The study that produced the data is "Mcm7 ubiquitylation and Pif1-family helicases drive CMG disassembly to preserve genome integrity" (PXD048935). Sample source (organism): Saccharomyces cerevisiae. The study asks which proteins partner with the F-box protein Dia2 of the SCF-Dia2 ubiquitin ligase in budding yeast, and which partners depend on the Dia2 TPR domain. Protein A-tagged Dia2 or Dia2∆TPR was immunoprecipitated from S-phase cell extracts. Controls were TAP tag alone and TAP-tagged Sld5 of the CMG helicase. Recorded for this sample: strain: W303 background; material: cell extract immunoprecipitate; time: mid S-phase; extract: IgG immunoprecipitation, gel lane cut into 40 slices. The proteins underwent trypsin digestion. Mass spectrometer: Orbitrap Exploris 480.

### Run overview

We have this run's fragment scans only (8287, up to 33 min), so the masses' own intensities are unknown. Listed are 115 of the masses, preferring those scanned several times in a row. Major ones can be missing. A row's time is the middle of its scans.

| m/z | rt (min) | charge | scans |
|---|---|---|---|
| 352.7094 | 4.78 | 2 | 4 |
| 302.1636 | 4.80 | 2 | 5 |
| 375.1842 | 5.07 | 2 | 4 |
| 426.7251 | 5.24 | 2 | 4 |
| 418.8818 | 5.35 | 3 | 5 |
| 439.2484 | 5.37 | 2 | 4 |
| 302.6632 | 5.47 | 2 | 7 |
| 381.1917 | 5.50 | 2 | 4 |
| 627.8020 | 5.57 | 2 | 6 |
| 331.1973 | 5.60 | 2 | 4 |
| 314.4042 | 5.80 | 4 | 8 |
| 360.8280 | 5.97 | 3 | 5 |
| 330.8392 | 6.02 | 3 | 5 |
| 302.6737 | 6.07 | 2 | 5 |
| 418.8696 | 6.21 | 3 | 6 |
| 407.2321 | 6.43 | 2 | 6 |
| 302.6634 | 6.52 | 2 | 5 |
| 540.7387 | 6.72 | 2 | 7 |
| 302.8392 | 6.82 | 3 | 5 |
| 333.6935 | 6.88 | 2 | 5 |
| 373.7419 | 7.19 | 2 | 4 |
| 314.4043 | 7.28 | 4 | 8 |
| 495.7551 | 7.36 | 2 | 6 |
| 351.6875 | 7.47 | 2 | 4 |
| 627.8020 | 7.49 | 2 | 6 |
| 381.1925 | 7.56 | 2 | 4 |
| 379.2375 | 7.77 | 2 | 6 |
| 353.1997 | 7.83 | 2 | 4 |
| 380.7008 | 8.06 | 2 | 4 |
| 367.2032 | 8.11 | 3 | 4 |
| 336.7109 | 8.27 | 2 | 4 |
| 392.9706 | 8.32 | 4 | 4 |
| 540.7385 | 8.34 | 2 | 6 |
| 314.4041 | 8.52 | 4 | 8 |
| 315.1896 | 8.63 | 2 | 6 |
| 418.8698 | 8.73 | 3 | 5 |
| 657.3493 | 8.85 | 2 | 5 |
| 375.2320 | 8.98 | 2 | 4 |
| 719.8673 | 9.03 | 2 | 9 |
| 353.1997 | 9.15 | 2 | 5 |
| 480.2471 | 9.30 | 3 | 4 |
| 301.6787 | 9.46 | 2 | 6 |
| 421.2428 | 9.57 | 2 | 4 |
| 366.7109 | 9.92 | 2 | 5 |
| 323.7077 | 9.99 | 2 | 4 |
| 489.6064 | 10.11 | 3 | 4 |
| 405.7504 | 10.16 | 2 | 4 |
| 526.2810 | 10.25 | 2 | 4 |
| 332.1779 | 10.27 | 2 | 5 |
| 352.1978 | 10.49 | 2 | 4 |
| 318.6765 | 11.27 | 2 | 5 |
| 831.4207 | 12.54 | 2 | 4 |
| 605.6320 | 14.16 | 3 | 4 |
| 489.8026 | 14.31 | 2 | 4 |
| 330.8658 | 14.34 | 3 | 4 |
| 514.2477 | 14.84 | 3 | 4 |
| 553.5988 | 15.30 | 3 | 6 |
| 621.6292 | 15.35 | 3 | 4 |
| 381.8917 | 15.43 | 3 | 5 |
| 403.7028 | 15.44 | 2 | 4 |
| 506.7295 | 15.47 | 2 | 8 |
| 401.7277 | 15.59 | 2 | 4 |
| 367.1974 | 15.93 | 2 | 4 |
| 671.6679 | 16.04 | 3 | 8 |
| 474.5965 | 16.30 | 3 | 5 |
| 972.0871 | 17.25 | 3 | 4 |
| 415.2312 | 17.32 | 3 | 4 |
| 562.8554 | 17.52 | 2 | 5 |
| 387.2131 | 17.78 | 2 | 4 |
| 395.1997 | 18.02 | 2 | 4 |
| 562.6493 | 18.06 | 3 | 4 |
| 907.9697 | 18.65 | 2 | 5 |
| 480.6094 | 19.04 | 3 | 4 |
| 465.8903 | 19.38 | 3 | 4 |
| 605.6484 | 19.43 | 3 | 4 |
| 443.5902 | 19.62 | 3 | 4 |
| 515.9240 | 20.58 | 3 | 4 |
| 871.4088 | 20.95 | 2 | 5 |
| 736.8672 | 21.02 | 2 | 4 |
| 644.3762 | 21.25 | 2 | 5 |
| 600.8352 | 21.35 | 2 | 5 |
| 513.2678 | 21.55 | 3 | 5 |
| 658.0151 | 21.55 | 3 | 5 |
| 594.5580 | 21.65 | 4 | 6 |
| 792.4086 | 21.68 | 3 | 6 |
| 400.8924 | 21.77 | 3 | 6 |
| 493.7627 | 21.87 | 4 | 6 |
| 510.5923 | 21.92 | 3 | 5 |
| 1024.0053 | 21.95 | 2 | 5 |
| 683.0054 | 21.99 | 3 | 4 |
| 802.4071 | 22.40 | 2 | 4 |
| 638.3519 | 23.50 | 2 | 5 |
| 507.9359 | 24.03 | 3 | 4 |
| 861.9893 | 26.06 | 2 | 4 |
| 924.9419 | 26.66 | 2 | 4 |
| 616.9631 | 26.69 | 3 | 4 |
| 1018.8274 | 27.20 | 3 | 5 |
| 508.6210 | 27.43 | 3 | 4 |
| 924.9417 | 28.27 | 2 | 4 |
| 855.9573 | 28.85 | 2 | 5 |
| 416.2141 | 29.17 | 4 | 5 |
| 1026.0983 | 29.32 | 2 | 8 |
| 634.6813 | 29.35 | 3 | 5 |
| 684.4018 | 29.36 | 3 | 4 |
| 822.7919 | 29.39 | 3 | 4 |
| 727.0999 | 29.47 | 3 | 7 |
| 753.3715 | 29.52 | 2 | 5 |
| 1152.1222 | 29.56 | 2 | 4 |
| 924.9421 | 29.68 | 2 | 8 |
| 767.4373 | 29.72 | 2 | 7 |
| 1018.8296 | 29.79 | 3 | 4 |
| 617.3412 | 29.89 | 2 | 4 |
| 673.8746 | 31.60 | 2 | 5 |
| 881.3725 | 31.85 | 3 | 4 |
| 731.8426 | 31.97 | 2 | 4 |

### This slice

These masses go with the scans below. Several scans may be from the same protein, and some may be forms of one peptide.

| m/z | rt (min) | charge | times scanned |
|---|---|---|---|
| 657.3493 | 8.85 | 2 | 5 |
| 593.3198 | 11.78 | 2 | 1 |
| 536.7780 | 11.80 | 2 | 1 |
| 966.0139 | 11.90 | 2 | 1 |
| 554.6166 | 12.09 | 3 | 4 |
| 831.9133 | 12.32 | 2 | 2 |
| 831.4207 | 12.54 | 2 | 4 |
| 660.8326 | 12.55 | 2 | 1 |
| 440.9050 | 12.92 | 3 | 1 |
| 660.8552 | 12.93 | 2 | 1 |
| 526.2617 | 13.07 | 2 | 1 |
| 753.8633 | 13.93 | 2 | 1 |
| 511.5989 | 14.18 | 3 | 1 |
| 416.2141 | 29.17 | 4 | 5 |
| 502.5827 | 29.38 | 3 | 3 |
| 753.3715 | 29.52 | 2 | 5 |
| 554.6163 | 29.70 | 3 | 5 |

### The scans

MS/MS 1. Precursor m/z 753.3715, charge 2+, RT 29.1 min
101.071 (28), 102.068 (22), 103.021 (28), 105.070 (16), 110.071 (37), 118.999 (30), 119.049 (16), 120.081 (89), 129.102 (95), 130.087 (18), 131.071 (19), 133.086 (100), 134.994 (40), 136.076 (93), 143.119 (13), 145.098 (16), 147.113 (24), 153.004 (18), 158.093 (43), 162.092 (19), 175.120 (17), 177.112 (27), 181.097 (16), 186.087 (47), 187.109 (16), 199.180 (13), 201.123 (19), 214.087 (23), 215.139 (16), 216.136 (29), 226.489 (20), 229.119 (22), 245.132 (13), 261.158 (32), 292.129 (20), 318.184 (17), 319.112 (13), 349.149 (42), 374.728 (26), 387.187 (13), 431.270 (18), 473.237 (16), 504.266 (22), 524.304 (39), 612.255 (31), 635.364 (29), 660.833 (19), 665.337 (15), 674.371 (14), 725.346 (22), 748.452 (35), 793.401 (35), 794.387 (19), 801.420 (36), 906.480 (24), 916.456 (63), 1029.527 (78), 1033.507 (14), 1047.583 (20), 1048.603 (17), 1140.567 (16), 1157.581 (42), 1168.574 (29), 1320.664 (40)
Peptide matches:
  NAYQLDTARPDNK (high, 99%)
Protein: Protein DIA2 (DIA2, Q08496)
Annotation: 101.071 is imm. Q, 129.102 is y1-18, 130.087 is y1-17, 136.076 is imm. Y, 147.113 is y1, 158.093 is a2, 186.087 is b2, 261.158 is y2, 349.149 is b3, 473.237 is y4, 660.833 is y11^2+, 801.420 is y7, 916.456 is y8, 1029.527 is y9, 1033.507 is b9, 1140.567 is y10-17, 1157.581 is y10, 1320.664 is y11

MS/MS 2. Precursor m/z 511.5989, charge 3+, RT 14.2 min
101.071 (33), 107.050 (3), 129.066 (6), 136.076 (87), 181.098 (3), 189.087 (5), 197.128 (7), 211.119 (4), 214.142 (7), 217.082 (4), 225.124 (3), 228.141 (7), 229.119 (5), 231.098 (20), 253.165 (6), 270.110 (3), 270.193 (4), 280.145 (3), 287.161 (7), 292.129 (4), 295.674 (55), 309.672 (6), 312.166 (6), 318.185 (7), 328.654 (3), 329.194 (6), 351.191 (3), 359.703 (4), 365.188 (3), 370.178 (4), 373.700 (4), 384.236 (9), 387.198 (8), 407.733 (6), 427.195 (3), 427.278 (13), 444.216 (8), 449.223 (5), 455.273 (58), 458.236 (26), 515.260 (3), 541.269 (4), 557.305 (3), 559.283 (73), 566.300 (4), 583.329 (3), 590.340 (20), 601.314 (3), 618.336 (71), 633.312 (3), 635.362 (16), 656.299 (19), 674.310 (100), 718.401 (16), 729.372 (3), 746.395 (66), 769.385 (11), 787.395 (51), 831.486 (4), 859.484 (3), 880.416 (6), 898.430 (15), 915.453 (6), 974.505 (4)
Peptide matches:
  IRNAYQLDTARPD (high, 99%)
Protein: Protein DIA2 (DIA2, Q08496)
Annotation: 101.071 is imm. Q, 136.076 is imm. Y, 189.087 is int(DT-28), 217.082 is int(DT), 228.141 is b4^2+, 229.119 is int(LD), 231.098 is y2, 253.165 is b2-17, 270.193 is b2, 280.145 is y5^2+, 292.129 is int(YQ), 309.672 is b5^2+, 328.654 is y6-18^2+, 329.194 is int(TAR), 365.188 is b6-17^2+, 373.700 is b6^2+, 384.236 is b3, 387.198 is y3, 427.278 is a4, 449.223 is y8-18^2+, 455.273 is b4, 458.236 is y4, 541.269 is y5-18, 559.283 is y5, 590.340 is a5, 601.314 is b5-17, 618.336 is b5, 656.299 is y6-18, 674.310 is y6, 718.401 is a6, 729.372 is b6-17, 746.395 is b6, 769.385 is y7-18, 787.395 is y7, 831.486 is a7, 859.484 is b7, 898.430 is y8-17, 915.453 is y8, 974.505 is b8

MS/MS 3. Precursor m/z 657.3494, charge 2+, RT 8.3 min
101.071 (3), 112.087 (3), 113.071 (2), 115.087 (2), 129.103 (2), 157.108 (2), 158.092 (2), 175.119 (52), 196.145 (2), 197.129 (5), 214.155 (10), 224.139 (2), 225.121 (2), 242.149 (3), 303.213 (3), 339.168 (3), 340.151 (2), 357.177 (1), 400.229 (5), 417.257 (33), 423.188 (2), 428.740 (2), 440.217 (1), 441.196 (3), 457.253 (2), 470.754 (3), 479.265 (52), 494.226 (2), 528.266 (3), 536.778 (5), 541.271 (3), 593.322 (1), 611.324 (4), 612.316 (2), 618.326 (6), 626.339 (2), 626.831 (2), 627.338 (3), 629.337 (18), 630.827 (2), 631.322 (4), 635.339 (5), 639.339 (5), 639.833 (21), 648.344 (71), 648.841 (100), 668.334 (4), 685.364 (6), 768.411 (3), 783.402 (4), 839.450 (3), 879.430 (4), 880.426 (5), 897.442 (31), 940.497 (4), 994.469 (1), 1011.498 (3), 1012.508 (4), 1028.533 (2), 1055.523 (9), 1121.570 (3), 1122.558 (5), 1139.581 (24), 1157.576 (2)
Peptide matches:
  QLDTARPDNKR (high, 99%)
Protein: Protein DIA2 (DIA2, Q08496)
Annotation: 101.071 is a1, 112.087 is imm. R-17, 157.108 is y1-18, 158.092 is y1-17, 175.119 is y1, 214.155 is a2, 224.139 is b2-18, 225.121 is b2-17, 242.149 is b2, 303.213 is y2, 339.168 is b3-18, 340.151 is b3-17, 357.177 is b3, 400.229 is y3-17, 417.257 is y3, 428.740 is y7^2+, 440.217 is b4-18, 441.196 is b4-17, 470.754 is y8-17^2+, 479.265 is y8^2+, 528.266 is y9-17^2+, 536.778 is y9^2+, 593.322 is y10^2+, 611.324 is y5-18, 612.316 is y5-17, 629.337 is y5, 648.344 is parent-18^2+, 648.841 is parent-17^2+, 668.334 is b6-17, 685.364 is b6, 768.411 is y6-17, 839.450 is y7-17, 879.430 is b8-18, 897.442 is b8, 940.497 is y8-17, 1055.523 is y9-17, 1121.570 is b10-18, 1122.558 is b10-17, 1139.581 is b10

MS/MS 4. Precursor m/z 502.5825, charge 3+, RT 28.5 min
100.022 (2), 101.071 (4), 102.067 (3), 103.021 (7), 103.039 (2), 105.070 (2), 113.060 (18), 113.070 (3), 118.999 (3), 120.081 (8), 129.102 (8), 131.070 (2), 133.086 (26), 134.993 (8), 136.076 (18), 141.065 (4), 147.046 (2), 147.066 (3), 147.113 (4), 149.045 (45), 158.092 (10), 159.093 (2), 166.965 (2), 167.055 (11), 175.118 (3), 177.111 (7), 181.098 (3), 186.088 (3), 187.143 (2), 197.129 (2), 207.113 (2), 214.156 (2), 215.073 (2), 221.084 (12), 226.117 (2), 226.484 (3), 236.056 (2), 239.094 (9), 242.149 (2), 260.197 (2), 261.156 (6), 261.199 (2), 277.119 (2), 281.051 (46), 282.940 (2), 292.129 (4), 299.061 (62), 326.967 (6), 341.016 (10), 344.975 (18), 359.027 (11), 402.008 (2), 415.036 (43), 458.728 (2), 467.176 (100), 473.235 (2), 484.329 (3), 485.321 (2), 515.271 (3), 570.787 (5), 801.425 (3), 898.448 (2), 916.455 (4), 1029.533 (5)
Same neutral mass as scan 1, in a different charge state. Shared peaks include scan 1's b2, y1, y2, y4, y7, y8 and y9.
Peptide matches:
  NAYQLDTARPDNK (fairly high, 90%)
Protein: Protein DIA2 (DIA2, Q08496)
Annotation: 101.071 is imm. Q, 129.102 is y1-18, 136.076 is imm. Y, 147.113 is y1, 158.092 is a2, 186.088 is b2, 261.156 is y2, 458.728 is y8^2+, 473.235 is y4, 515.271 is y9^2+, 570.787 is y10-17^2+, 801.425 is y7, 898.448 is y8-18, 916.455 is y8, 1029.533 is y9

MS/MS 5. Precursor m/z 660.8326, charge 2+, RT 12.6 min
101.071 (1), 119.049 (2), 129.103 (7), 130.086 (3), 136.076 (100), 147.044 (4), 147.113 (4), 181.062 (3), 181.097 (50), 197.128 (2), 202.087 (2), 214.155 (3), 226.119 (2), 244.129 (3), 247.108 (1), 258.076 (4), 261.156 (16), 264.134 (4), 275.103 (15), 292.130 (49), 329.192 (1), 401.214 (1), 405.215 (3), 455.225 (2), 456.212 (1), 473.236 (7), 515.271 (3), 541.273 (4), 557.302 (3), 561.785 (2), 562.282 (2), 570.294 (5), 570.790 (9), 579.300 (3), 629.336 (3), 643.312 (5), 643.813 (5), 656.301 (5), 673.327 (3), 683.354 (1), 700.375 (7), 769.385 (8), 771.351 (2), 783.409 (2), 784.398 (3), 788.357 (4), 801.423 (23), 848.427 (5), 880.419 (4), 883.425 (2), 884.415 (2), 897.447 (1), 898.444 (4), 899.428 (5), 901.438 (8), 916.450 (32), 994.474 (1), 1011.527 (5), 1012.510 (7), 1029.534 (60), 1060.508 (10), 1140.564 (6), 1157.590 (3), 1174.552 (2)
Compared with scan 4, the neutral mass is about 185.08 Da lighter. Recurring here: that scan's y1, y2, y4, y7, y8, y9 and y9^2+.
Peptide matches:
  YQLDTARPDNK (high, 99%)
Protein: Protein DIA2 (DIA2, Q08496)
Annotation: 101.071 is imm. Q, 129.103 is y1-18, 130.086 is y1-17, 136.076 is imm. Y, 147.113 is y1, 244.129 is y2-17, 261.156 is y2, 264.134 is a2, 275.103 is b2-17, 292.130 is b2, 329.192 is int(TAR), 401.214 is y7^2+, 405.215 is b3, 455.225 is y4-18, 456.212 is y4-17, 473.236 is y4, 515.271 is y9^2+, 570.294 is y10-18^2+, 570.790 is y10-17^2+, 579.300 is y10^2+, 629.336 is y5, 683.354 is y6-17, 700.375 is y6, 783.409 is y7-18, 784.398 is y7-17, 801.423 is y7, 848.427 is b7, 898.444 is y8-18, 899.428 is y8-17, 916.450 is y8, 1011.527 is y9-18, 1012.510 is y9-17, 1029.534 is y9, 1060.508 is b9, 1140.564 is y10-17, 1157.590 is y10, 1174.552 is b10

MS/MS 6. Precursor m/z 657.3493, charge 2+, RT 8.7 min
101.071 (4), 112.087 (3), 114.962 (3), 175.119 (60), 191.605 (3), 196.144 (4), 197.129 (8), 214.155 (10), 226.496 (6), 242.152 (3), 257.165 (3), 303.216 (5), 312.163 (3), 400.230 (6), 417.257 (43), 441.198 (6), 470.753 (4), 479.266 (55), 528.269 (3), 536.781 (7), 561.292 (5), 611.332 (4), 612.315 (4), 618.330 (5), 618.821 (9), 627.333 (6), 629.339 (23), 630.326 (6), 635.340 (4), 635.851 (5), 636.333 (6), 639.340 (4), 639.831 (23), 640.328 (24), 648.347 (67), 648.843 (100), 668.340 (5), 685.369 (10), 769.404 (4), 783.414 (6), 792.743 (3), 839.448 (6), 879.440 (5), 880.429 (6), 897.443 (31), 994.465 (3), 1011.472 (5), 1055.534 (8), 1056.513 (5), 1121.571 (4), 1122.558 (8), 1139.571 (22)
Same precursor as scan 3 and at about the same time. Shared peaks include scan 3's b8, b10, y1, y2, y3, y5, y8^2+ and y9^2+.
Peptide matches:
  QLDTARPDNKR (high, 99%)
Protein: Protein DIA2 (DIA2, Q08496)
Annotation: 101.071 is a1, 112.087 is imm. R-17, 175.119 is y1, 214.155 is a2, 242.152 is b2, 303.216 is y2, 400.230 is y3-17, 417.257 is y3, 441.198 is b4-17, 470.753 is y8-17^2+, 479.266 is y8^2+, 528.269 is y9-17^2+, 536.781 is y9^2+, 561.292 is b10-18^2+, 611.332 is y5-18, 612.315 is y5-17, 629.339 is y5, 648.347 is parent-18^2+, 648.843 is parent-17^2+, 668.340 is b6-17, 685.369 is b6, 839.448 is y7-17, 879.440 is b8-18, 880.429 is b8-17, 897.443 is b8, 994.465 is b9-17, 1011.472 is b9, 1055.534 is y9-17, 1121.571 is b10-18, 1122.558 is b10-17, 1139.571 is b10

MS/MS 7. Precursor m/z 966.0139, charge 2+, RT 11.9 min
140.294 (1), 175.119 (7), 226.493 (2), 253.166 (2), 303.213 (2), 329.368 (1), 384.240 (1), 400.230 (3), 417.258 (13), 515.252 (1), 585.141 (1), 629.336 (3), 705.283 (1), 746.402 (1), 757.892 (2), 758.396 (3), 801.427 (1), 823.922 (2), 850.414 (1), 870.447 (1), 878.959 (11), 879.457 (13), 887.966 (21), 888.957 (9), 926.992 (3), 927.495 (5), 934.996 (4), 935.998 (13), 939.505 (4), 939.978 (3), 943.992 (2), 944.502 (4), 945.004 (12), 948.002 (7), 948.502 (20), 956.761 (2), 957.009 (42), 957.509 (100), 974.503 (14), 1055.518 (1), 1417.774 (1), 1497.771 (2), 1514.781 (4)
Against scan 2, this peptide measures about 398.24 Da heavier. Recurring here: that scan's b3, b6 and b8. Shifted by that mass: that scan's y2 to 629.336 (y5 here), y5 to 957.509 (y8 here).
Peptide matches:
  IRNAYQLDTARPDNKR (fairly high, 90%)
Protein: Protein DIA2 (DIA2, Q08496)
Annotation: 175.119 is y1, 253.166 is b2-17, 303.213 is y2, 384.240 is b3, 400.230 is y3-17, 417.258 is y3, 515.252 is y4-17, 629.336 is y5, 746.402 is b6, 757.892 is b13^2+, 758.396 is b13^2+ isotope, 870.447 is b15-17^2+, 878.959 is b15^2+, 879.457 is b15^2+ isotope, 939.505 is y8-18, 957.009 is parent-18^2+, 957.509 is y8, 974.503 is b8, 1055.518 is y9-17, 1497.771 is b13-17, 1514.781 is b13

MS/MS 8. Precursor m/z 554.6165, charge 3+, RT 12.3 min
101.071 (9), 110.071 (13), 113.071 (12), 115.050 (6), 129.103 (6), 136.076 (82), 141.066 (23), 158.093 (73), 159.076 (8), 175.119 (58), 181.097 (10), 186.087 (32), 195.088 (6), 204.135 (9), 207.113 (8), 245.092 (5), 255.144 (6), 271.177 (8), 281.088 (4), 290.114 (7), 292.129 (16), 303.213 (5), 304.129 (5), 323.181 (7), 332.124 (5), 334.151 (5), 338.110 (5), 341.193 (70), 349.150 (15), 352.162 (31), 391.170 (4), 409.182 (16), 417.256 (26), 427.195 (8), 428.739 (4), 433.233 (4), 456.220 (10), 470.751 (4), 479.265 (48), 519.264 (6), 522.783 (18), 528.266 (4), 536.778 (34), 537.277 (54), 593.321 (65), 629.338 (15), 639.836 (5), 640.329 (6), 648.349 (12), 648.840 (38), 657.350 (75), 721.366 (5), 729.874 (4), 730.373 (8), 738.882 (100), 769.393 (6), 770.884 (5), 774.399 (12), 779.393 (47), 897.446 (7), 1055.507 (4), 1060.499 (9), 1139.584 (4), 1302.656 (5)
Compared with scan 1, the neutral mass is about 156.10 Da heavier. The peaks in common include scan 1's b2 and b3. Shifted by that mass, divided by the ion's charge: scan 1's y1 to 303.213 (y2 here), y2 to 417.256 (y3 here), y4 to 629.338 (y5 here), y11^2+ to 738.882 (y12^2+ here).
Peptide matches:
  NAYQLDTARPDNKR (high, 99%)
Protein: Protein DIA2 (DIA2, Q08496)
Annotation: 101.071 is imm. Q, 136.076 is imm. Y, 158.093 is a2, 175.119 is y1, 186.087 is b2, 292.129 is int(YQ), 303.213 is y2, 332.124 is b3-17, 349.150 is b3, 417.256 is y3, 428.739 is y7^2+, 470.751 is y8-17^2+, 479.265 is y8^2+, 528.266 is y9-17^2+, 536.778 is y9^2+, 593.321 is y10^2+, 629.338 is y5, 648.349 is y11-18^2+, 648.840 is y11-17^2+, 657.350 is y11^2+, 729.874 is y12-18^2+, 730.373 is y12-17^2+, 738.882 is y12^2+, 774.399 is y13^2+

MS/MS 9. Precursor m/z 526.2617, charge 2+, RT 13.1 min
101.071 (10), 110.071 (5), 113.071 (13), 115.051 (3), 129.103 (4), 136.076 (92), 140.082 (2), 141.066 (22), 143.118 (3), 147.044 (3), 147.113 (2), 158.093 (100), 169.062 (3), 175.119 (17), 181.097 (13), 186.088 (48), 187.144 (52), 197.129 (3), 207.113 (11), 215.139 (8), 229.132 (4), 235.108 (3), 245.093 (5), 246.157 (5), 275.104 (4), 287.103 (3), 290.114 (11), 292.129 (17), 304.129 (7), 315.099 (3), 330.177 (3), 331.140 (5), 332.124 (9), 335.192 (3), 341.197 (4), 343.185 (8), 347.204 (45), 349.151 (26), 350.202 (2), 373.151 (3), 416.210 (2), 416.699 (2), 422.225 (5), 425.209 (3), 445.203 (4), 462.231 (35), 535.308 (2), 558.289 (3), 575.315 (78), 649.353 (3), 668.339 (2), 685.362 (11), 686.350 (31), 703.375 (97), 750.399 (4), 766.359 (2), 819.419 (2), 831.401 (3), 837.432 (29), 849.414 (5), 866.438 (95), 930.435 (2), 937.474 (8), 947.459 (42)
Relative to scan 4, the neutral mass is about 454.22 Da lighter. Shared peaks include scan 4's b2. Shifted by that mass: scan 4's y7 to 347.204 (y3 here), y8 to 462.231 (y4 here), y9 to 575.315 (y5 here).
Peptide matches:
  NAYQLDTAR (high, 99%)
Protein: Protein DIA2 (DIA2, Q08496)
Annotation: 101.071 is imm. Q, 136.076 is imm. Y, 158.093 is a2, 169.062 is b2-17, 175.119 is y1, 186.088 is b2, 207.113 is int(AY-28), 229.132 is y2-17, 235.108 is int(AY), 246.157 is y2, 292.129 is int(YQ), 330.177 is y3-17, 331.140 is b3-18, 332.124 is b3-17, 343.185 is y6-18^2+, 347.204 is y3, 349.151 is b3, 425.209 is y7-17^2+, 445.203 is y4-17, 462.231 is y4, 558.289 is y5-17, 575.315 is y5, 685.362 is y6-18, 686.350 is y6-17, 703.375 is y6, 849.414 is y7-17, 866.438 is y7, 937.474 is y8

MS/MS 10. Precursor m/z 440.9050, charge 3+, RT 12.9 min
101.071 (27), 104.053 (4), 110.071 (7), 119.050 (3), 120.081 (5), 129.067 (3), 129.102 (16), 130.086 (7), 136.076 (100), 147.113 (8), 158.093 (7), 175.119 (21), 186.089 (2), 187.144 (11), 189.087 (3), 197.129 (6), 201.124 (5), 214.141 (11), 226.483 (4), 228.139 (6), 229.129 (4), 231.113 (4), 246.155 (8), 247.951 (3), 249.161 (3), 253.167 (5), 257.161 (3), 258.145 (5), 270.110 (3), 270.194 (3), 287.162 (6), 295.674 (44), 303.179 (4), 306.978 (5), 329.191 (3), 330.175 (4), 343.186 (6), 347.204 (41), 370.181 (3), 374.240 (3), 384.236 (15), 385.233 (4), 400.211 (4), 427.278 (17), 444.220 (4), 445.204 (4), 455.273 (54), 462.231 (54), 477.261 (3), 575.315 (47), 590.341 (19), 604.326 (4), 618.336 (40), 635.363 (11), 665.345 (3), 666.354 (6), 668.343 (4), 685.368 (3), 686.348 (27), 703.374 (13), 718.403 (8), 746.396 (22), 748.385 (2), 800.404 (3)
Against scan 2, the neutral mass is about 212.08 Da lighter. The peaks in common include scan 2's b2, b3, b4, b4^2+, b5 and b6. Shifted by that mass: that scan's y3 to 175.119 (y1 here), y4 to 246.155 (y2 here), y5 to 347.204 (y3 here), y6 to 462.231 (y4 here), y7 to 575.315 (y5 here).
Peptide matches:
  IRNAYQLDTAR (high, 99%)
Protein: Protein DIA2 (DIA2, Q08496)
Annotation: 101.071 is imm. Q, 136.076 is imm. Y, 158.093 is y1-17, 175.119 is y1, 186.089 is int(NA), 228.139 is b4^2+, 229.129 is y2-17, 246.155 is y2, 253.167 is b2-17, 270.194 is b2, 329.191 is y3-18, 330.175 is y3-17, 343.186 is y6-18^2+, 347.204 is y3, 384.236 is b3, 427.278 is a4, 444.220 is y4-18, 445.204 is y4-17, 455.273 is b4, 462.231 is y4, 575.315 is y5, 590.341 is a5, 618.336 is b5, 685.368 is y6-18, 686.348 is y6-17, 703.374 is y6, 718.403 is a6, 746.396 is b6

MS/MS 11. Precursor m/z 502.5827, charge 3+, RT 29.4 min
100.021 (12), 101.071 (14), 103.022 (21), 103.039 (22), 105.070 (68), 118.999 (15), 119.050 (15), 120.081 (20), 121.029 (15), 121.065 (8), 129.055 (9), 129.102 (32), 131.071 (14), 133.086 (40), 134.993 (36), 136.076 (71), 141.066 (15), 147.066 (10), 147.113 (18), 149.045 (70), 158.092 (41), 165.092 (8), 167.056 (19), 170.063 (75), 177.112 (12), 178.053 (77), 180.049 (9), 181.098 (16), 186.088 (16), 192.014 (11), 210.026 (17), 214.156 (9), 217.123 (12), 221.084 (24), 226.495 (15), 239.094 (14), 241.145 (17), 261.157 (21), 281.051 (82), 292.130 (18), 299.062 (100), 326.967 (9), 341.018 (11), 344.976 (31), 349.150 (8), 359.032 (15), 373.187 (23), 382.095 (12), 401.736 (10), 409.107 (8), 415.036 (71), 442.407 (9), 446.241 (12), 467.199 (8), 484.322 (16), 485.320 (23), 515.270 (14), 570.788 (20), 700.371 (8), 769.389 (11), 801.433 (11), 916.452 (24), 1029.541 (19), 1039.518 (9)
Same precursor as scan 4. Shared peaks include scan 4's b2, y1, y2, y7, y8, y9 and y9^2+.
Peptide matches:
  NAYQLDTARPDNK (high, 99%)
Protein: Protein DIA2 (DIA2, Q08496)
Annotation: 101.071 is imm. Q, 129.102 is y1-18, 136.076 is imm. Y, 147.113 is y1, 158.092 is a2, 186.088 is b2, 261.157 is y2, 349.150 is b3, 515.270 is y9^2+, 570.788 is y10-17^2+, 700.371 is y6, 801.433 is y7, 916.452 is y8, 1029.541 is y9

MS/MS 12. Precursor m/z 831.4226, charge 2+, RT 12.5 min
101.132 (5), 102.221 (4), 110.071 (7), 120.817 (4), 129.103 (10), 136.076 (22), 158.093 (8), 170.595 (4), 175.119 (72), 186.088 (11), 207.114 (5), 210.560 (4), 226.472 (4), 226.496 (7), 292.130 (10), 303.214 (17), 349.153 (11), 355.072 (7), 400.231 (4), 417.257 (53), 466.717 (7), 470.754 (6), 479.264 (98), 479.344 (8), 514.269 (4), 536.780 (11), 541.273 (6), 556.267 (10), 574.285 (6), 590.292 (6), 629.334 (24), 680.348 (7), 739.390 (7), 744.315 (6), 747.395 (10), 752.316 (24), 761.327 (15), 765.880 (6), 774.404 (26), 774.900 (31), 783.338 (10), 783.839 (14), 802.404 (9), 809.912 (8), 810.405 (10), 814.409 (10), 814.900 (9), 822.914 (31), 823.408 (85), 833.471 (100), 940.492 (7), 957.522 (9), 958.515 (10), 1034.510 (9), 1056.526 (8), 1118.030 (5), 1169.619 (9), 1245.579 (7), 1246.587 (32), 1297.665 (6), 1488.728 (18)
The same neutral mass as scan 8, at another charge and at about the same time. Shared peaks include scan 8's b3, y1, y2, y3, y5, y8^2+, y9^2+ and y13^2+.
Peptide matches:
  NAYQLDTARPDNKR (high, 99%)
Protein: Protein DIA2 (DIA2, Q08496)
Annotation: 136.076 is imm. Y, 158.093 is a2, 175.119 is y1, 186.088 is b2, 292.130 is int(YQ), 303.214 is y2, 349.153 is b3, 400.231 is y3-17, 417.257 is y3, 470.754 is y8-17^2+, 479.264 is y8^2+, 514.269 is y4-18, 536.780 is y9^2+, 590.292 is b5, 629.334 is y5, 765.880 is y13-17^2+, 774.404 is y13^2+, 774.900 is y13^2+ isotope, 822.914 is parent-17^2+, 940.492 is y8-17, 957.522 is y8, 1245.579 is b11

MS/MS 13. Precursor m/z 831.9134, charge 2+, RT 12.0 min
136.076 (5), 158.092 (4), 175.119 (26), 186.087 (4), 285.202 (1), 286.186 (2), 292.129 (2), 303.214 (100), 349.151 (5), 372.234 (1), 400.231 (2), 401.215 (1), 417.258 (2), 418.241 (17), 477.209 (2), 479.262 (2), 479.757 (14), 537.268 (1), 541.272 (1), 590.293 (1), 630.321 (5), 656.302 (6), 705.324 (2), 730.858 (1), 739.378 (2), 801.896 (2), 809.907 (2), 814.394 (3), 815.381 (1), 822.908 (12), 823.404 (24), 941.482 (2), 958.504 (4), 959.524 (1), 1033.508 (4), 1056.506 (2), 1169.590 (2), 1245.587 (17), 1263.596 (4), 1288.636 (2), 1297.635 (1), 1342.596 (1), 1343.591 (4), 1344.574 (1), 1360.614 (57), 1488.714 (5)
Compared with scan 12, the neutral mass is about 0.98 Da heavier. Recurring here: that scan's b2, b3, b5, b11, y1 and y2. Moved by the same mass, divided by the ion's charge: that scan's y3 to 418.241, y5 to 630.321, y8 to 958.504, y8^2+ to 479.757, y9^2+ to 537.268.
Peptide matches:
  NAYQLDTARPDN(+0.98)KR (high, 99%)
Protein: Protein DIA2 (DIA2, Q08496)
Annotation: 136.076 is imm. Y, 158.092 is a2, 175.119 is y1, 186.087 is b2, 285.202 is y2-18, 286.186 is y2-17, 292.129 is int(YQ), 303.214 is y2, 349.151 is b3, 400.231 is y3-18, 401.215 is y3-17, 418.241 is y3, 477.209 is b4, 479.757 is y8^2+, 537.268 is y9^2+, 590.293 is b5, 630.321 is y5, 705.324 is b6, 730.858 is y12-17^2+, 739.378 is y12^2+, 822.908 is parent-18^2+, 823.404 is parent-17^2+, 941.482 is y8-17, 958.504 is y8, 1033.508 is b9, 1056.506 is y9-17, 1169.590 is y10-17, 1245.587 is b11, 1342.596 is b12-18, 1343.591 is b12-17, 1360.614 is b12, 1488.714 is b13

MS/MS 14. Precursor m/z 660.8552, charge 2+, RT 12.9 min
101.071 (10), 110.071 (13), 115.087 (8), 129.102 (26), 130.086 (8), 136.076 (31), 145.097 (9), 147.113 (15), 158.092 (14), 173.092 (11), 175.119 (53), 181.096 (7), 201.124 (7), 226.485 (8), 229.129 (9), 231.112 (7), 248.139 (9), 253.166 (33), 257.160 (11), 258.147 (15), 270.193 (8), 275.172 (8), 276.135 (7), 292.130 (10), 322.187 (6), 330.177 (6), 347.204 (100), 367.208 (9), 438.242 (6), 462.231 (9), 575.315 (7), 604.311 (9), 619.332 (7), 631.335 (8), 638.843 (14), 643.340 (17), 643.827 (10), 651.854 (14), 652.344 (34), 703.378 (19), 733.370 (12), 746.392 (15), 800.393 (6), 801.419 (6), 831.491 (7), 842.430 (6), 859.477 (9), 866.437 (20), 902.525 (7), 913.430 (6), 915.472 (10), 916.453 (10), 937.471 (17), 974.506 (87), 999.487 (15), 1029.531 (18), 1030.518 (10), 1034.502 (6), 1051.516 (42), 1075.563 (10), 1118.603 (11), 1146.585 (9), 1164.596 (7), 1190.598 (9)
Same neutral mass as scan 10, at another charge and at about the same time. Recurring here: scan 10's b2, b6, y1, y3, y4, y5 and y6.
Peptide matches:
  IRNAYQLDTAR (high, 99%)
Protein: Protein DIA2 (DIA2, Q08496)
Annotation: 101.071 is imm. Q, 136.076 is imm. Y, 145.097 is int(TA-28), 158.092 is y1-17, 173.092 is int(TA), 175.119 is y1, 229.129 is y2-17, 253.166 is b2-17, 270.193 is b2, 292.130 is int(YQ), 330.177 is y3-17, 347.204 is y3, 367.208 is b3-17, 438.242 is b4-17, 462.231 is y4, 575.315 is y5, 604.311 is y10^2+, 651.854 is parent-18^2+, 652.344 is parent-17^2+, 703.378 is y6, 746.392 is b6, 859.477 is b7, 866.437 is y7, 937.471 is y8, 974.506 is b8, 1051.516 is y9, 1075.563 is b9, 1118.603 is a10, 1146.585 is b10, 1190.598 is y10-17

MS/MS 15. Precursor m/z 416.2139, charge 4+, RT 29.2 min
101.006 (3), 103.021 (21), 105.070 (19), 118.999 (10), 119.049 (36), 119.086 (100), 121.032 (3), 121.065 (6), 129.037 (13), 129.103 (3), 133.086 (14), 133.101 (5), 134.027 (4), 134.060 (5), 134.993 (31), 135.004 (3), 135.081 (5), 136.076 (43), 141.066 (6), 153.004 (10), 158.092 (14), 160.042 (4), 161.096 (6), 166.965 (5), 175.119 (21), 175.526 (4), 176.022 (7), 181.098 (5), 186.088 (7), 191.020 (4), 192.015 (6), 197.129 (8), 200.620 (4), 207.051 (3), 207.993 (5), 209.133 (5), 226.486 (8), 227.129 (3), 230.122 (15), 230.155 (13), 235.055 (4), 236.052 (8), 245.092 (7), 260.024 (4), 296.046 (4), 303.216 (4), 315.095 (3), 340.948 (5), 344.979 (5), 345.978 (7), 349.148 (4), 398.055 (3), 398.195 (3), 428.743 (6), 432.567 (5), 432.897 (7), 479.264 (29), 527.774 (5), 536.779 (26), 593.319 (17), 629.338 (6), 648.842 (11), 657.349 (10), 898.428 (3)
The same neutral mass as scan 8, in a different charge state, but 17 min later. Recurring here: that scan's y1, y2, y5, y7^2+, y8^2+, y9^2+, y10^2+ and y11^2+.
Peptide matches:
  NAYQLDTARPDNKR (high, 99%)
Protein: Protein DIA2 (DIA2, Q08496)
Annotation: 136.076 is imm. Y, 158.092 is a2, 175.119 is y1, 186.088 is b2, 200.620 is y3-17^2+, 209.133 is y3^2+, 303.216 is y2, 349.148 is b3, 428.743 is y7^2+, 479.264 is y8^2+, 527.774 is y9-18^2+, 536.779 is y9^2+, 593.319 is y10^2+, 629.338 is y5, 648.842 is y11-17^2+, 657.349 is y11^2+

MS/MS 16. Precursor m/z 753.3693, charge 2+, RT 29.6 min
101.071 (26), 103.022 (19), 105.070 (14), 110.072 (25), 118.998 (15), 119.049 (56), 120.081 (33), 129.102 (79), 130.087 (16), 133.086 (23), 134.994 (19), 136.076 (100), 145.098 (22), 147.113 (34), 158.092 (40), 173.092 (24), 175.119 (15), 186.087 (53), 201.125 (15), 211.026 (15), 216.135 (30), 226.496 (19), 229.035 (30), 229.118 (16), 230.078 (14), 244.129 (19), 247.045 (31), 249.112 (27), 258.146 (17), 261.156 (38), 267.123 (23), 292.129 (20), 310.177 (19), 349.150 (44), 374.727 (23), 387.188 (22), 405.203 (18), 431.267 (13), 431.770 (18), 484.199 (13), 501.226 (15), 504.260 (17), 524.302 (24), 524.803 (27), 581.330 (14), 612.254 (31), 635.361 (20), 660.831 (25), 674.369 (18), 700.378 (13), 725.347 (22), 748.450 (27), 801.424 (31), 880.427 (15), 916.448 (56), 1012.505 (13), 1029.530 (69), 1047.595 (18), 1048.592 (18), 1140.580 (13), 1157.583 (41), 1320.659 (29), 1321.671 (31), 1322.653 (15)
Same neutral mass as scan 4, at another charge. Shared peaks include scan 4's b2, y1, y2, y7, y8 and y9.
Peptide matches:
  NAYQLDTARPDNK (high, 99%)
Protein: Protein DIA2 (DIA2, Q08496)
Annotation: 101.071 is imm. Q, 129.102 is y1-18, 130.087 is y1-17, 136.076 is imm. Y, 147.113 is y1, 158.092 is a2, 186.087 is b2, 244.129 is y2-17, 261.156 is y2, 349.150 is b3, 660.831 is y11^2+, 700.378 is y6, 801.424 is y7, 916.448 is y8, 1012.505 is y9-17, 1029.530 is y9, 1157.583 is y10, 1320.659 is y11, 1321.671 is y11 isotope

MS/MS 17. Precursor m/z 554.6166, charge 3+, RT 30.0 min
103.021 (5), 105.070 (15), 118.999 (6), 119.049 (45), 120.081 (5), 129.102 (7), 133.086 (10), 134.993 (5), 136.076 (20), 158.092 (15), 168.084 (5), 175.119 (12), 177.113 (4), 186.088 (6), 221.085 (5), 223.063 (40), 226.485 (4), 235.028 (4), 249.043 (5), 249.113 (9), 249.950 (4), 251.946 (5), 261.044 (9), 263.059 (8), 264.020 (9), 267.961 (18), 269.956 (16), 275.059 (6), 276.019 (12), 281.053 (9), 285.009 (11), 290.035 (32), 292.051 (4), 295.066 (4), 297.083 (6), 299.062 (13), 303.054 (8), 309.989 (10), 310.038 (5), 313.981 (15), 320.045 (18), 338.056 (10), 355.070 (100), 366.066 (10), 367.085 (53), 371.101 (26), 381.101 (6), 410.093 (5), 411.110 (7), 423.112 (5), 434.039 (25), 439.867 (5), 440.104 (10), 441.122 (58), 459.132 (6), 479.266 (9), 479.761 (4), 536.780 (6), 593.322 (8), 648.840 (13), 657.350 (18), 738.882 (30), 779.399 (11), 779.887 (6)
The same precursor as scan 8, but 18 min later. Shared peaks include scan 8's b2, y1, y8^2+, y9^2+, y10^2+, y11^2+ and y12^2+.
Peptide matches:
  NAYQLDTARPDNKR (fairly high, 90%)
Protein: Protein DIA2 (DIA2, Q08496)
Annotation: 136.076 is imm. Y, 158.092 is a2, 175.119 is y1, 186.088 is b2, 479.266 is y8^2+, 536.780 is y9^2+, 593.322 is y10^2+, 648.840 is y11-17^2+, 657.350 is y11^2+, 738.882 is y12^2+

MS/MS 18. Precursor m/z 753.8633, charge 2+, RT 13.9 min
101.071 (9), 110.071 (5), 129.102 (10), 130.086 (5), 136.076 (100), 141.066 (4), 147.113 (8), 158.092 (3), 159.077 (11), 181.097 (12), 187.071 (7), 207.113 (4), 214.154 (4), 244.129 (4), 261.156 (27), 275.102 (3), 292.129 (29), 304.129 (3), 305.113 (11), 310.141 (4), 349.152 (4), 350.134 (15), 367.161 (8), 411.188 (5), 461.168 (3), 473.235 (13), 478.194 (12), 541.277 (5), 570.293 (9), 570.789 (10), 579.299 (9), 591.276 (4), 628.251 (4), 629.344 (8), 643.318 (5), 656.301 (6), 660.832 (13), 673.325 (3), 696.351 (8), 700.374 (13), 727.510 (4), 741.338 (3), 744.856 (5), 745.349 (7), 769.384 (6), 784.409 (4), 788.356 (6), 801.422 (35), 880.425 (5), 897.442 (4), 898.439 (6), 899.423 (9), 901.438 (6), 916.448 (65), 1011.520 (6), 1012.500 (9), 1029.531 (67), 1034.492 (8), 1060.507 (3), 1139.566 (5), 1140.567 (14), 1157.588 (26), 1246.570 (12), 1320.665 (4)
Against scan 1, the neutral mass is about 0.98 Da heavier. Shared peaks include that scan's y2, y4, y7, y8, y9, y10, y11 and y11^2+. Shifted by that mass: scan 1's b2 to 187.071, b3 to 350.134, b9 to 1034.492.
Peptide matches:
  N(+0.98)AYQLDTARPDNK (high, 99%)
Protein: Protein DIA2 (DIA2, Q08496)
Annotation: 101.071 is imm. Q, 129.102 is y1-18, 130.086 is y1-17, 136.076 is imm. Y, 147.113 is y1, 159.077 is a2, 187.071 is b2, 244.129 is y2-17, 261.156 is y2, 292.129 is int(YQ), 350.134 is b3, 461.168 is b4-17, 473.235 is y4, 478.194 is b4, 570.293 is y10-18^2+, 570.789 is y10-17^2+, 579.299 is y10^2+, 591.276 is b5, 660.832 is y11^2+, 696.351 is y12^2+, 700.374 is y6, 744.856 is parent-18^2+, 745.349 is parent-17^2+, 801.422 is y7, 898.439 is y8-18, 899.423 is y8-17, 916.448 is y8, 1011.520 is y9-18, 1012.500 is y9-17, 1029.531 is y9, 1034.492 is b9, 1140.567 is y10-17, 1157.588 is y10, 1246.570 is b11, 1320.665 is y11

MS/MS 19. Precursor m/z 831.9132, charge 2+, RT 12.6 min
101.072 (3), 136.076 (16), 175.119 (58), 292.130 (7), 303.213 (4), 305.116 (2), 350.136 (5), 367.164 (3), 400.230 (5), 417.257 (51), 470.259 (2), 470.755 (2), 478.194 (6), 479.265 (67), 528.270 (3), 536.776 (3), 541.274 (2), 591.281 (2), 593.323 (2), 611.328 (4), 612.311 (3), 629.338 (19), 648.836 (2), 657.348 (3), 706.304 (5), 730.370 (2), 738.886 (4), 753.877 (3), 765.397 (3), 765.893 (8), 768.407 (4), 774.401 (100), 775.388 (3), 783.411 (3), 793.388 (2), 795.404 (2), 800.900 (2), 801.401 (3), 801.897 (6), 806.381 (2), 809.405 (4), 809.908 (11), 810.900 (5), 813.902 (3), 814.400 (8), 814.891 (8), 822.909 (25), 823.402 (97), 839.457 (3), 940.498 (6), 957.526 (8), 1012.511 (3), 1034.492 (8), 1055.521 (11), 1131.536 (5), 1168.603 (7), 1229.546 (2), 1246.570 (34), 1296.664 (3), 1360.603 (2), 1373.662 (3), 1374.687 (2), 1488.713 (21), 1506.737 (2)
Same precursor as scan 13. A modification may sit on another residue here, which would move the fragments between the two sites. The peaks in common include scan 13's b12, b13, y1 and y2.
Peptide matches:
  N(+0.98)AYQLDTARPDNKR (high, 99%)
Protein: Protein DIA2 (DIA2, Q08496)
Annotation: 101.072 is imm. Q, 136.076 is imm. Y, 175.119 is y1, 292.130 is int(YQ), 303.213 is y2, 350.136 is b3, 400.230 is y3-17, 417.257 is y3, 470.259 is y8-18^2+, 470.755 is y8-17^2+, 478.194 is b4, 479.265 is y8^2+, 528.270 is y9-17^2+, 536.776 is y9^2+, 591.281 is b5, 593.323 is y10^2+, 611.328 is y5-18, 612.311 is y5-17, 629.338 is y5, 648.836 is y11-17^2+, 657.348 is y11^2+, 706.304 is b6, 730.370 is y12-17^2+, 738.886 is y12^2+, 765.397 is y13-18^2+, 765.893 is y13-17^2+, 768.407 is y6-17, 774.401 is y13^2+, 822.909 is parent-18^2+, 823.402 is parent-17^2+, 839.457 is y7-17, 940.498 is y8-17, 957.526 is y8, 1034.492 is b9, 1055.521 is y9-17, 1131.536 is b10, 1168.603 is y10-17, 1229.546 is b11-17, 1246.570 is b11, 1296.664 is y11-17, 1360.603 is b12, 1488.713 is b13

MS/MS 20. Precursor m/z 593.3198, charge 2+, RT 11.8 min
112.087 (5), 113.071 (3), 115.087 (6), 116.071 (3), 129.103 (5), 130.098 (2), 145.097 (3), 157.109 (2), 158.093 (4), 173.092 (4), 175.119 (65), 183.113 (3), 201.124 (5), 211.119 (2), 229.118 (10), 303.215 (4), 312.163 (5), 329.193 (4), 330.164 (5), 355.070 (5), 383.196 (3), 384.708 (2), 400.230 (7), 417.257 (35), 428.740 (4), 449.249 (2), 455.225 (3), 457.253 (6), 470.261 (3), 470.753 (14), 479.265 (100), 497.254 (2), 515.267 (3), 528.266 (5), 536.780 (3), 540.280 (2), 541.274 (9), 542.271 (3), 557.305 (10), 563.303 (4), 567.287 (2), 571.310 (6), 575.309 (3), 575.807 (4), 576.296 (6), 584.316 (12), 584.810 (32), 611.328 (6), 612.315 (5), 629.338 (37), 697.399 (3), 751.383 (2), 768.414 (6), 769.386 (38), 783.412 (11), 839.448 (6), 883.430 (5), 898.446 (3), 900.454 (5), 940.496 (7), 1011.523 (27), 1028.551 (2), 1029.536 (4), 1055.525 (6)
Relative to scan 6, the neutral mass is about 128.06 Da lighter. The peaks in common include that scan's y1, y2, y3, y5, y8^2+ and y9^2+. Moved by the same mass: that scan's b6 to 557.305 (b5 here), b8 to 769.386 (b7 here), b9 to 883.430 (b8 here), b10 to 1011.523 (b9 here).
Peptide matches:
  LDTARPDNKR (high, 99%)
Protein: Protein DIA2 (DIA2, Q08496)
Annotation: 112.087 is imm. R-17, 145.097 is int(TA-28), 157.109 is y1-18, 158.093 is y1-17, 173.092 is int(TA), 175.119 is y1, 201.124 is a2, 229.118 is b2, 303.215 is y2, 329.193 is int(TAR), 330.164 is b3, 383.196 is b4-18, 384.708 is y6-17^2+, 400.230 is y3-17, 417.257 is y3, 428.740 is y7^2+, 455.225 is int(PDNK), 470.261 is y8-18^2+, 470.753 is y8-17^2+, 479.265 is y8^2+, 528.266 is y9-17^2+, 536.780 is y9^2+, 540.280 is b5-17, 557.305 is b5, 584.316 is parent-18^2+, 584.810 is parent-17^2+, 611.328 is y5-18, 612.315 is y5-17, 629.338 is y5, 768.414 is y6-17, 769.386 is b7, 839.448 is y7-17, 883.430 is b8, 940.496 is y8-17, 1011.523 is b9, 1055.525 is y9-17

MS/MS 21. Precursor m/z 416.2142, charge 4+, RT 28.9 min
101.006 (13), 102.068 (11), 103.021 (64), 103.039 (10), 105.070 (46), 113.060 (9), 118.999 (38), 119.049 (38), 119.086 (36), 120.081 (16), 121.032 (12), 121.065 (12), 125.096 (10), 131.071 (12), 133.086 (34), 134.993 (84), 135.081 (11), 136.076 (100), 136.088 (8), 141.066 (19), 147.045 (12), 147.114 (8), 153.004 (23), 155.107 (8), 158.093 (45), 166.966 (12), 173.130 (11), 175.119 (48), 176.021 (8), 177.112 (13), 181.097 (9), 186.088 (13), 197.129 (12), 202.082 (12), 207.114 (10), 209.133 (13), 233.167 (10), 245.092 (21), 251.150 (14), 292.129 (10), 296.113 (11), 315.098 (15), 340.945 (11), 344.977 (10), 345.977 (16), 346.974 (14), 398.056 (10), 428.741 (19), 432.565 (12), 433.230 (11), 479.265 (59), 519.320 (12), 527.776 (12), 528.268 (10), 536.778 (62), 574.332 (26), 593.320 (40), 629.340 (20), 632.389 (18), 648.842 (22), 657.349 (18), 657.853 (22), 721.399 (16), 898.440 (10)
The same neutral mass as scan 8, at another charge, but 17 min later. Shared peaks include that scan's b2, y1, y5, y7^2+, y8^2+, y9^2+, y10^2+ and y11^2+.
Peptide matches:
  NAYQLDTARPDNKR (high, 99%)
Protein: Protein DIA2 (DIA2, Q08496)
Annotation: 136.076 is imm. Y, 158.093 is a2, 175.119 is y1, 186.088 is b2, 209.133 is y3^2+, 428.741 is y7^2+, 479.265 is y8^2+, 527.776 is y9-18^2+, 528.268 is y9-17^2+, 536.778 is y9^2+, 593.320 is y10^2+, 629.340 is y5, 648.842 is y11-17^2+, 657.349 is y11^2+, 657.853 is y11^2+ isotope

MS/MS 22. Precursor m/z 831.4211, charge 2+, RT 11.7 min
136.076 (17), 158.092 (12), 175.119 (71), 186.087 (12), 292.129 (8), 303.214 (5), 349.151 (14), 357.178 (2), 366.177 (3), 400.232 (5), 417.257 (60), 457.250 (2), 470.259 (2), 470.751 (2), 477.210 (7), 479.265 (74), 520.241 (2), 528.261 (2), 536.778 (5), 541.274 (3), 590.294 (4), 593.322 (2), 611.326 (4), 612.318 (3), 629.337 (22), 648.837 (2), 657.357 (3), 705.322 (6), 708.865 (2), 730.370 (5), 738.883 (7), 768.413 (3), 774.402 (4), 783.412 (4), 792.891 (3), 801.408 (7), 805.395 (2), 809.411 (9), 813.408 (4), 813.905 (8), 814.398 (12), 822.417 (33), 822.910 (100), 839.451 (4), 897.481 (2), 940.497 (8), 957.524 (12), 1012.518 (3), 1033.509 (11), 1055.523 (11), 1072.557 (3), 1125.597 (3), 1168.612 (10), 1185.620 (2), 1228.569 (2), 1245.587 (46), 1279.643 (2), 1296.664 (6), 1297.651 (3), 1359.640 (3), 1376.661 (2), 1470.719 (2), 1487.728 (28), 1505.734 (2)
Same neutral mass as scan 8, in a different charge state. Recurring here: scan 8's y3, y5, y8^2+, y9^2+, y10^2+, y11^2+, y12^2+ and y13^2+.
Peptide matches:
  NAYQLDTARPDNKR (high, 99%)
Protein: Protein DIA2 (DIA2, Q08496)
Annotation: 136.076 is imm. Y, 158.092 is a2, 175.119 is y1, 186.087 is b2, 292.129 is int(YQ), 303.214 is y2, 349.151 is b3, 357.178 is int(QLD), 400.232 is y3-17, 417.257 is y3, 470.259 is y8-18^2+, 470.751 is y8-17^2+, 477.210 is b4, 479.265 is y8^2+, 520.241 is int(YQLD), 528.261 is y9-17^2+, 536.778 is y9^2+, 590.294 is b5, 593.322 is y10^2+, 611.326 is y5-18, 629.337 is y5, 648.837 is y11-17^2+, 657.357 is y11^2+, 705.322 is b6, 730.370 is y12-17^2+, 738.883 is y12^2+, 768.413 is y6-17, 774.402 is y13^2+, 822.417 is parent-18^2+, 822.910 is parent-17^2+, 839.451 is y7-17, 940.497 is y8-17, 957.524 is y8, 1033.509 is b9, 1055.523 is y9-17, 1072.557 is y9, 1168.612 is y10-17, 1228.569 is b11-17, 1245.587 is b11, 1296.664 is y11-17, 1359.640 is b12, 1487.728 is b13

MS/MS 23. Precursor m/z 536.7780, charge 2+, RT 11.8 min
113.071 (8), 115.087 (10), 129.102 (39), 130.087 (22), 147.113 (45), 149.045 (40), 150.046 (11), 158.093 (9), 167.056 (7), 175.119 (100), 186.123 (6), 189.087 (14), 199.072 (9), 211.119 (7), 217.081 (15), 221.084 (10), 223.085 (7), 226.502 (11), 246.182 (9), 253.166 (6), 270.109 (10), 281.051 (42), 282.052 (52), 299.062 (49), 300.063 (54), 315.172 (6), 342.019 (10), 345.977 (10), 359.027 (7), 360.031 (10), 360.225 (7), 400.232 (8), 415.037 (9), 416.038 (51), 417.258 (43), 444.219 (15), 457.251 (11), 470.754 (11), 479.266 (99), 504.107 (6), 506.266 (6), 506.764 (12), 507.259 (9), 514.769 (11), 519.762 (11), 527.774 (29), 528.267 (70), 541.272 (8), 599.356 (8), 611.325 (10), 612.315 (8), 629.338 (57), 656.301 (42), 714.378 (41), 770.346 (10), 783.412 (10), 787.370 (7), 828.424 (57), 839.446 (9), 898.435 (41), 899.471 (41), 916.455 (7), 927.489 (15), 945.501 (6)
Compared with scan 20, this peptide measures about 113.08 Da lighter. Recurring here: that scan's y1, y3, y5 and y8^2+. Shifted by that mass: that scan's b3 to 217.081 (b2 here), b5 to 444.219 (b4 here), b7 to 656.301 (b6 here), b8 to 770.346 (b7 here), b9 to 898.435 (b8 here).
Peptide matches:
  DTARPDNKR (high, 99%)
Protein: Protein DIA2 (DIA2, Q08496)
Annotation: 158.093 is y1-17, 175.119 is y1, 189.087 is a2, 199.072 is b2-18, 217.081 is b2, 270.109 is b3-18, 315.172 is y5^2+, 400.232 is y3-17, 417.258 is y3, 444.219 is b4, 470.754 is y8-17^2+, 479.266 is y8^2+, 527.774 is parent-18^2+, 528.267 is parent-17^2+, 541.272 is b5, 611.325 is y5-18, 612.315 is y5-17, 629.338 is y5, 656.301 is b6, 770.346 is b7, 839.446 is y7-17, 898.435 is b8

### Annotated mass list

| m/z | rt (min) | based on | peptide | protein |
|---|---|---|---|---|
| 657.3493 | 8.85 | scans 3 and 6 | QLDTARPDNKR | DIA2 |
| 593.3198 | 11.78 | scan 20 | LDTARPDNKR | DIA2 |
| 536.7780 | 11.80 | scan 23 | DTARPDNKR | DIA2 |
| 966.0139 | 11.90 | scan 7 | IRNAYQLDTARPDNKR | DIA2 |
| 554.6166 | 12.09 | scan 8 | NAYQLDTARPDNKR | DIA2 |
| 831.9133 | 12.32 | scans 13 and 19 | N(+0.98)AYQLDTARPDNKR | DIA2 |
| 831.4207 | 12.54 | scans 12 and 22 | NAYQLDTARPDNKR | DIA2 |
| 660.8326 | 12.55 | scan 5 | YQLDTARPDNK | DIA2 |
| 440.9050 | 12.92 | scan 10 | IRNAYQLDTAR | DIA2 |
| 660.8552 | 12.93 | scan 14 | IRNAYQLDTAR | DIA2 |
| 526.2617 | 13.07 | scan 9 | NAYQLDTAR | DIA2 |
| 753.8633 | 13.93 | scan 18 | N(+0.98)AYQLDTARPDNK | DIA2 |
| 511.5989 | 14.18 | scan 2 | IRNAYQLDTARPD | DIA2 |
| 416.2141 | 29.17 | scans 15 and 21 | NAYQLDTARPDNKR | DIA2 |
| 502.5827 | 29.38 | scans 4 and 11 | NAYQLDTARPDNK | DIA2 |
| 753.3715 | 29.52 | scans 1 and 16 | NAYQLDTARPDNK | DIA2 |
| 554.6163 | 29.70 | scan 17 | NAYQLDTARPDNKR | DIA2 |

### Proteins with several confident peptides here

- Scans 1, 2, 3, 4, 5, 6, 7, 8, 9, 10, 11, 12, 13, 14, 15, 16, 17, 18, 19, 20, 21, 22 and 23: 10 peptides of Protein DIA2 (DIA2, Q08496). These scans cover residues 56-71 of its 732 residues.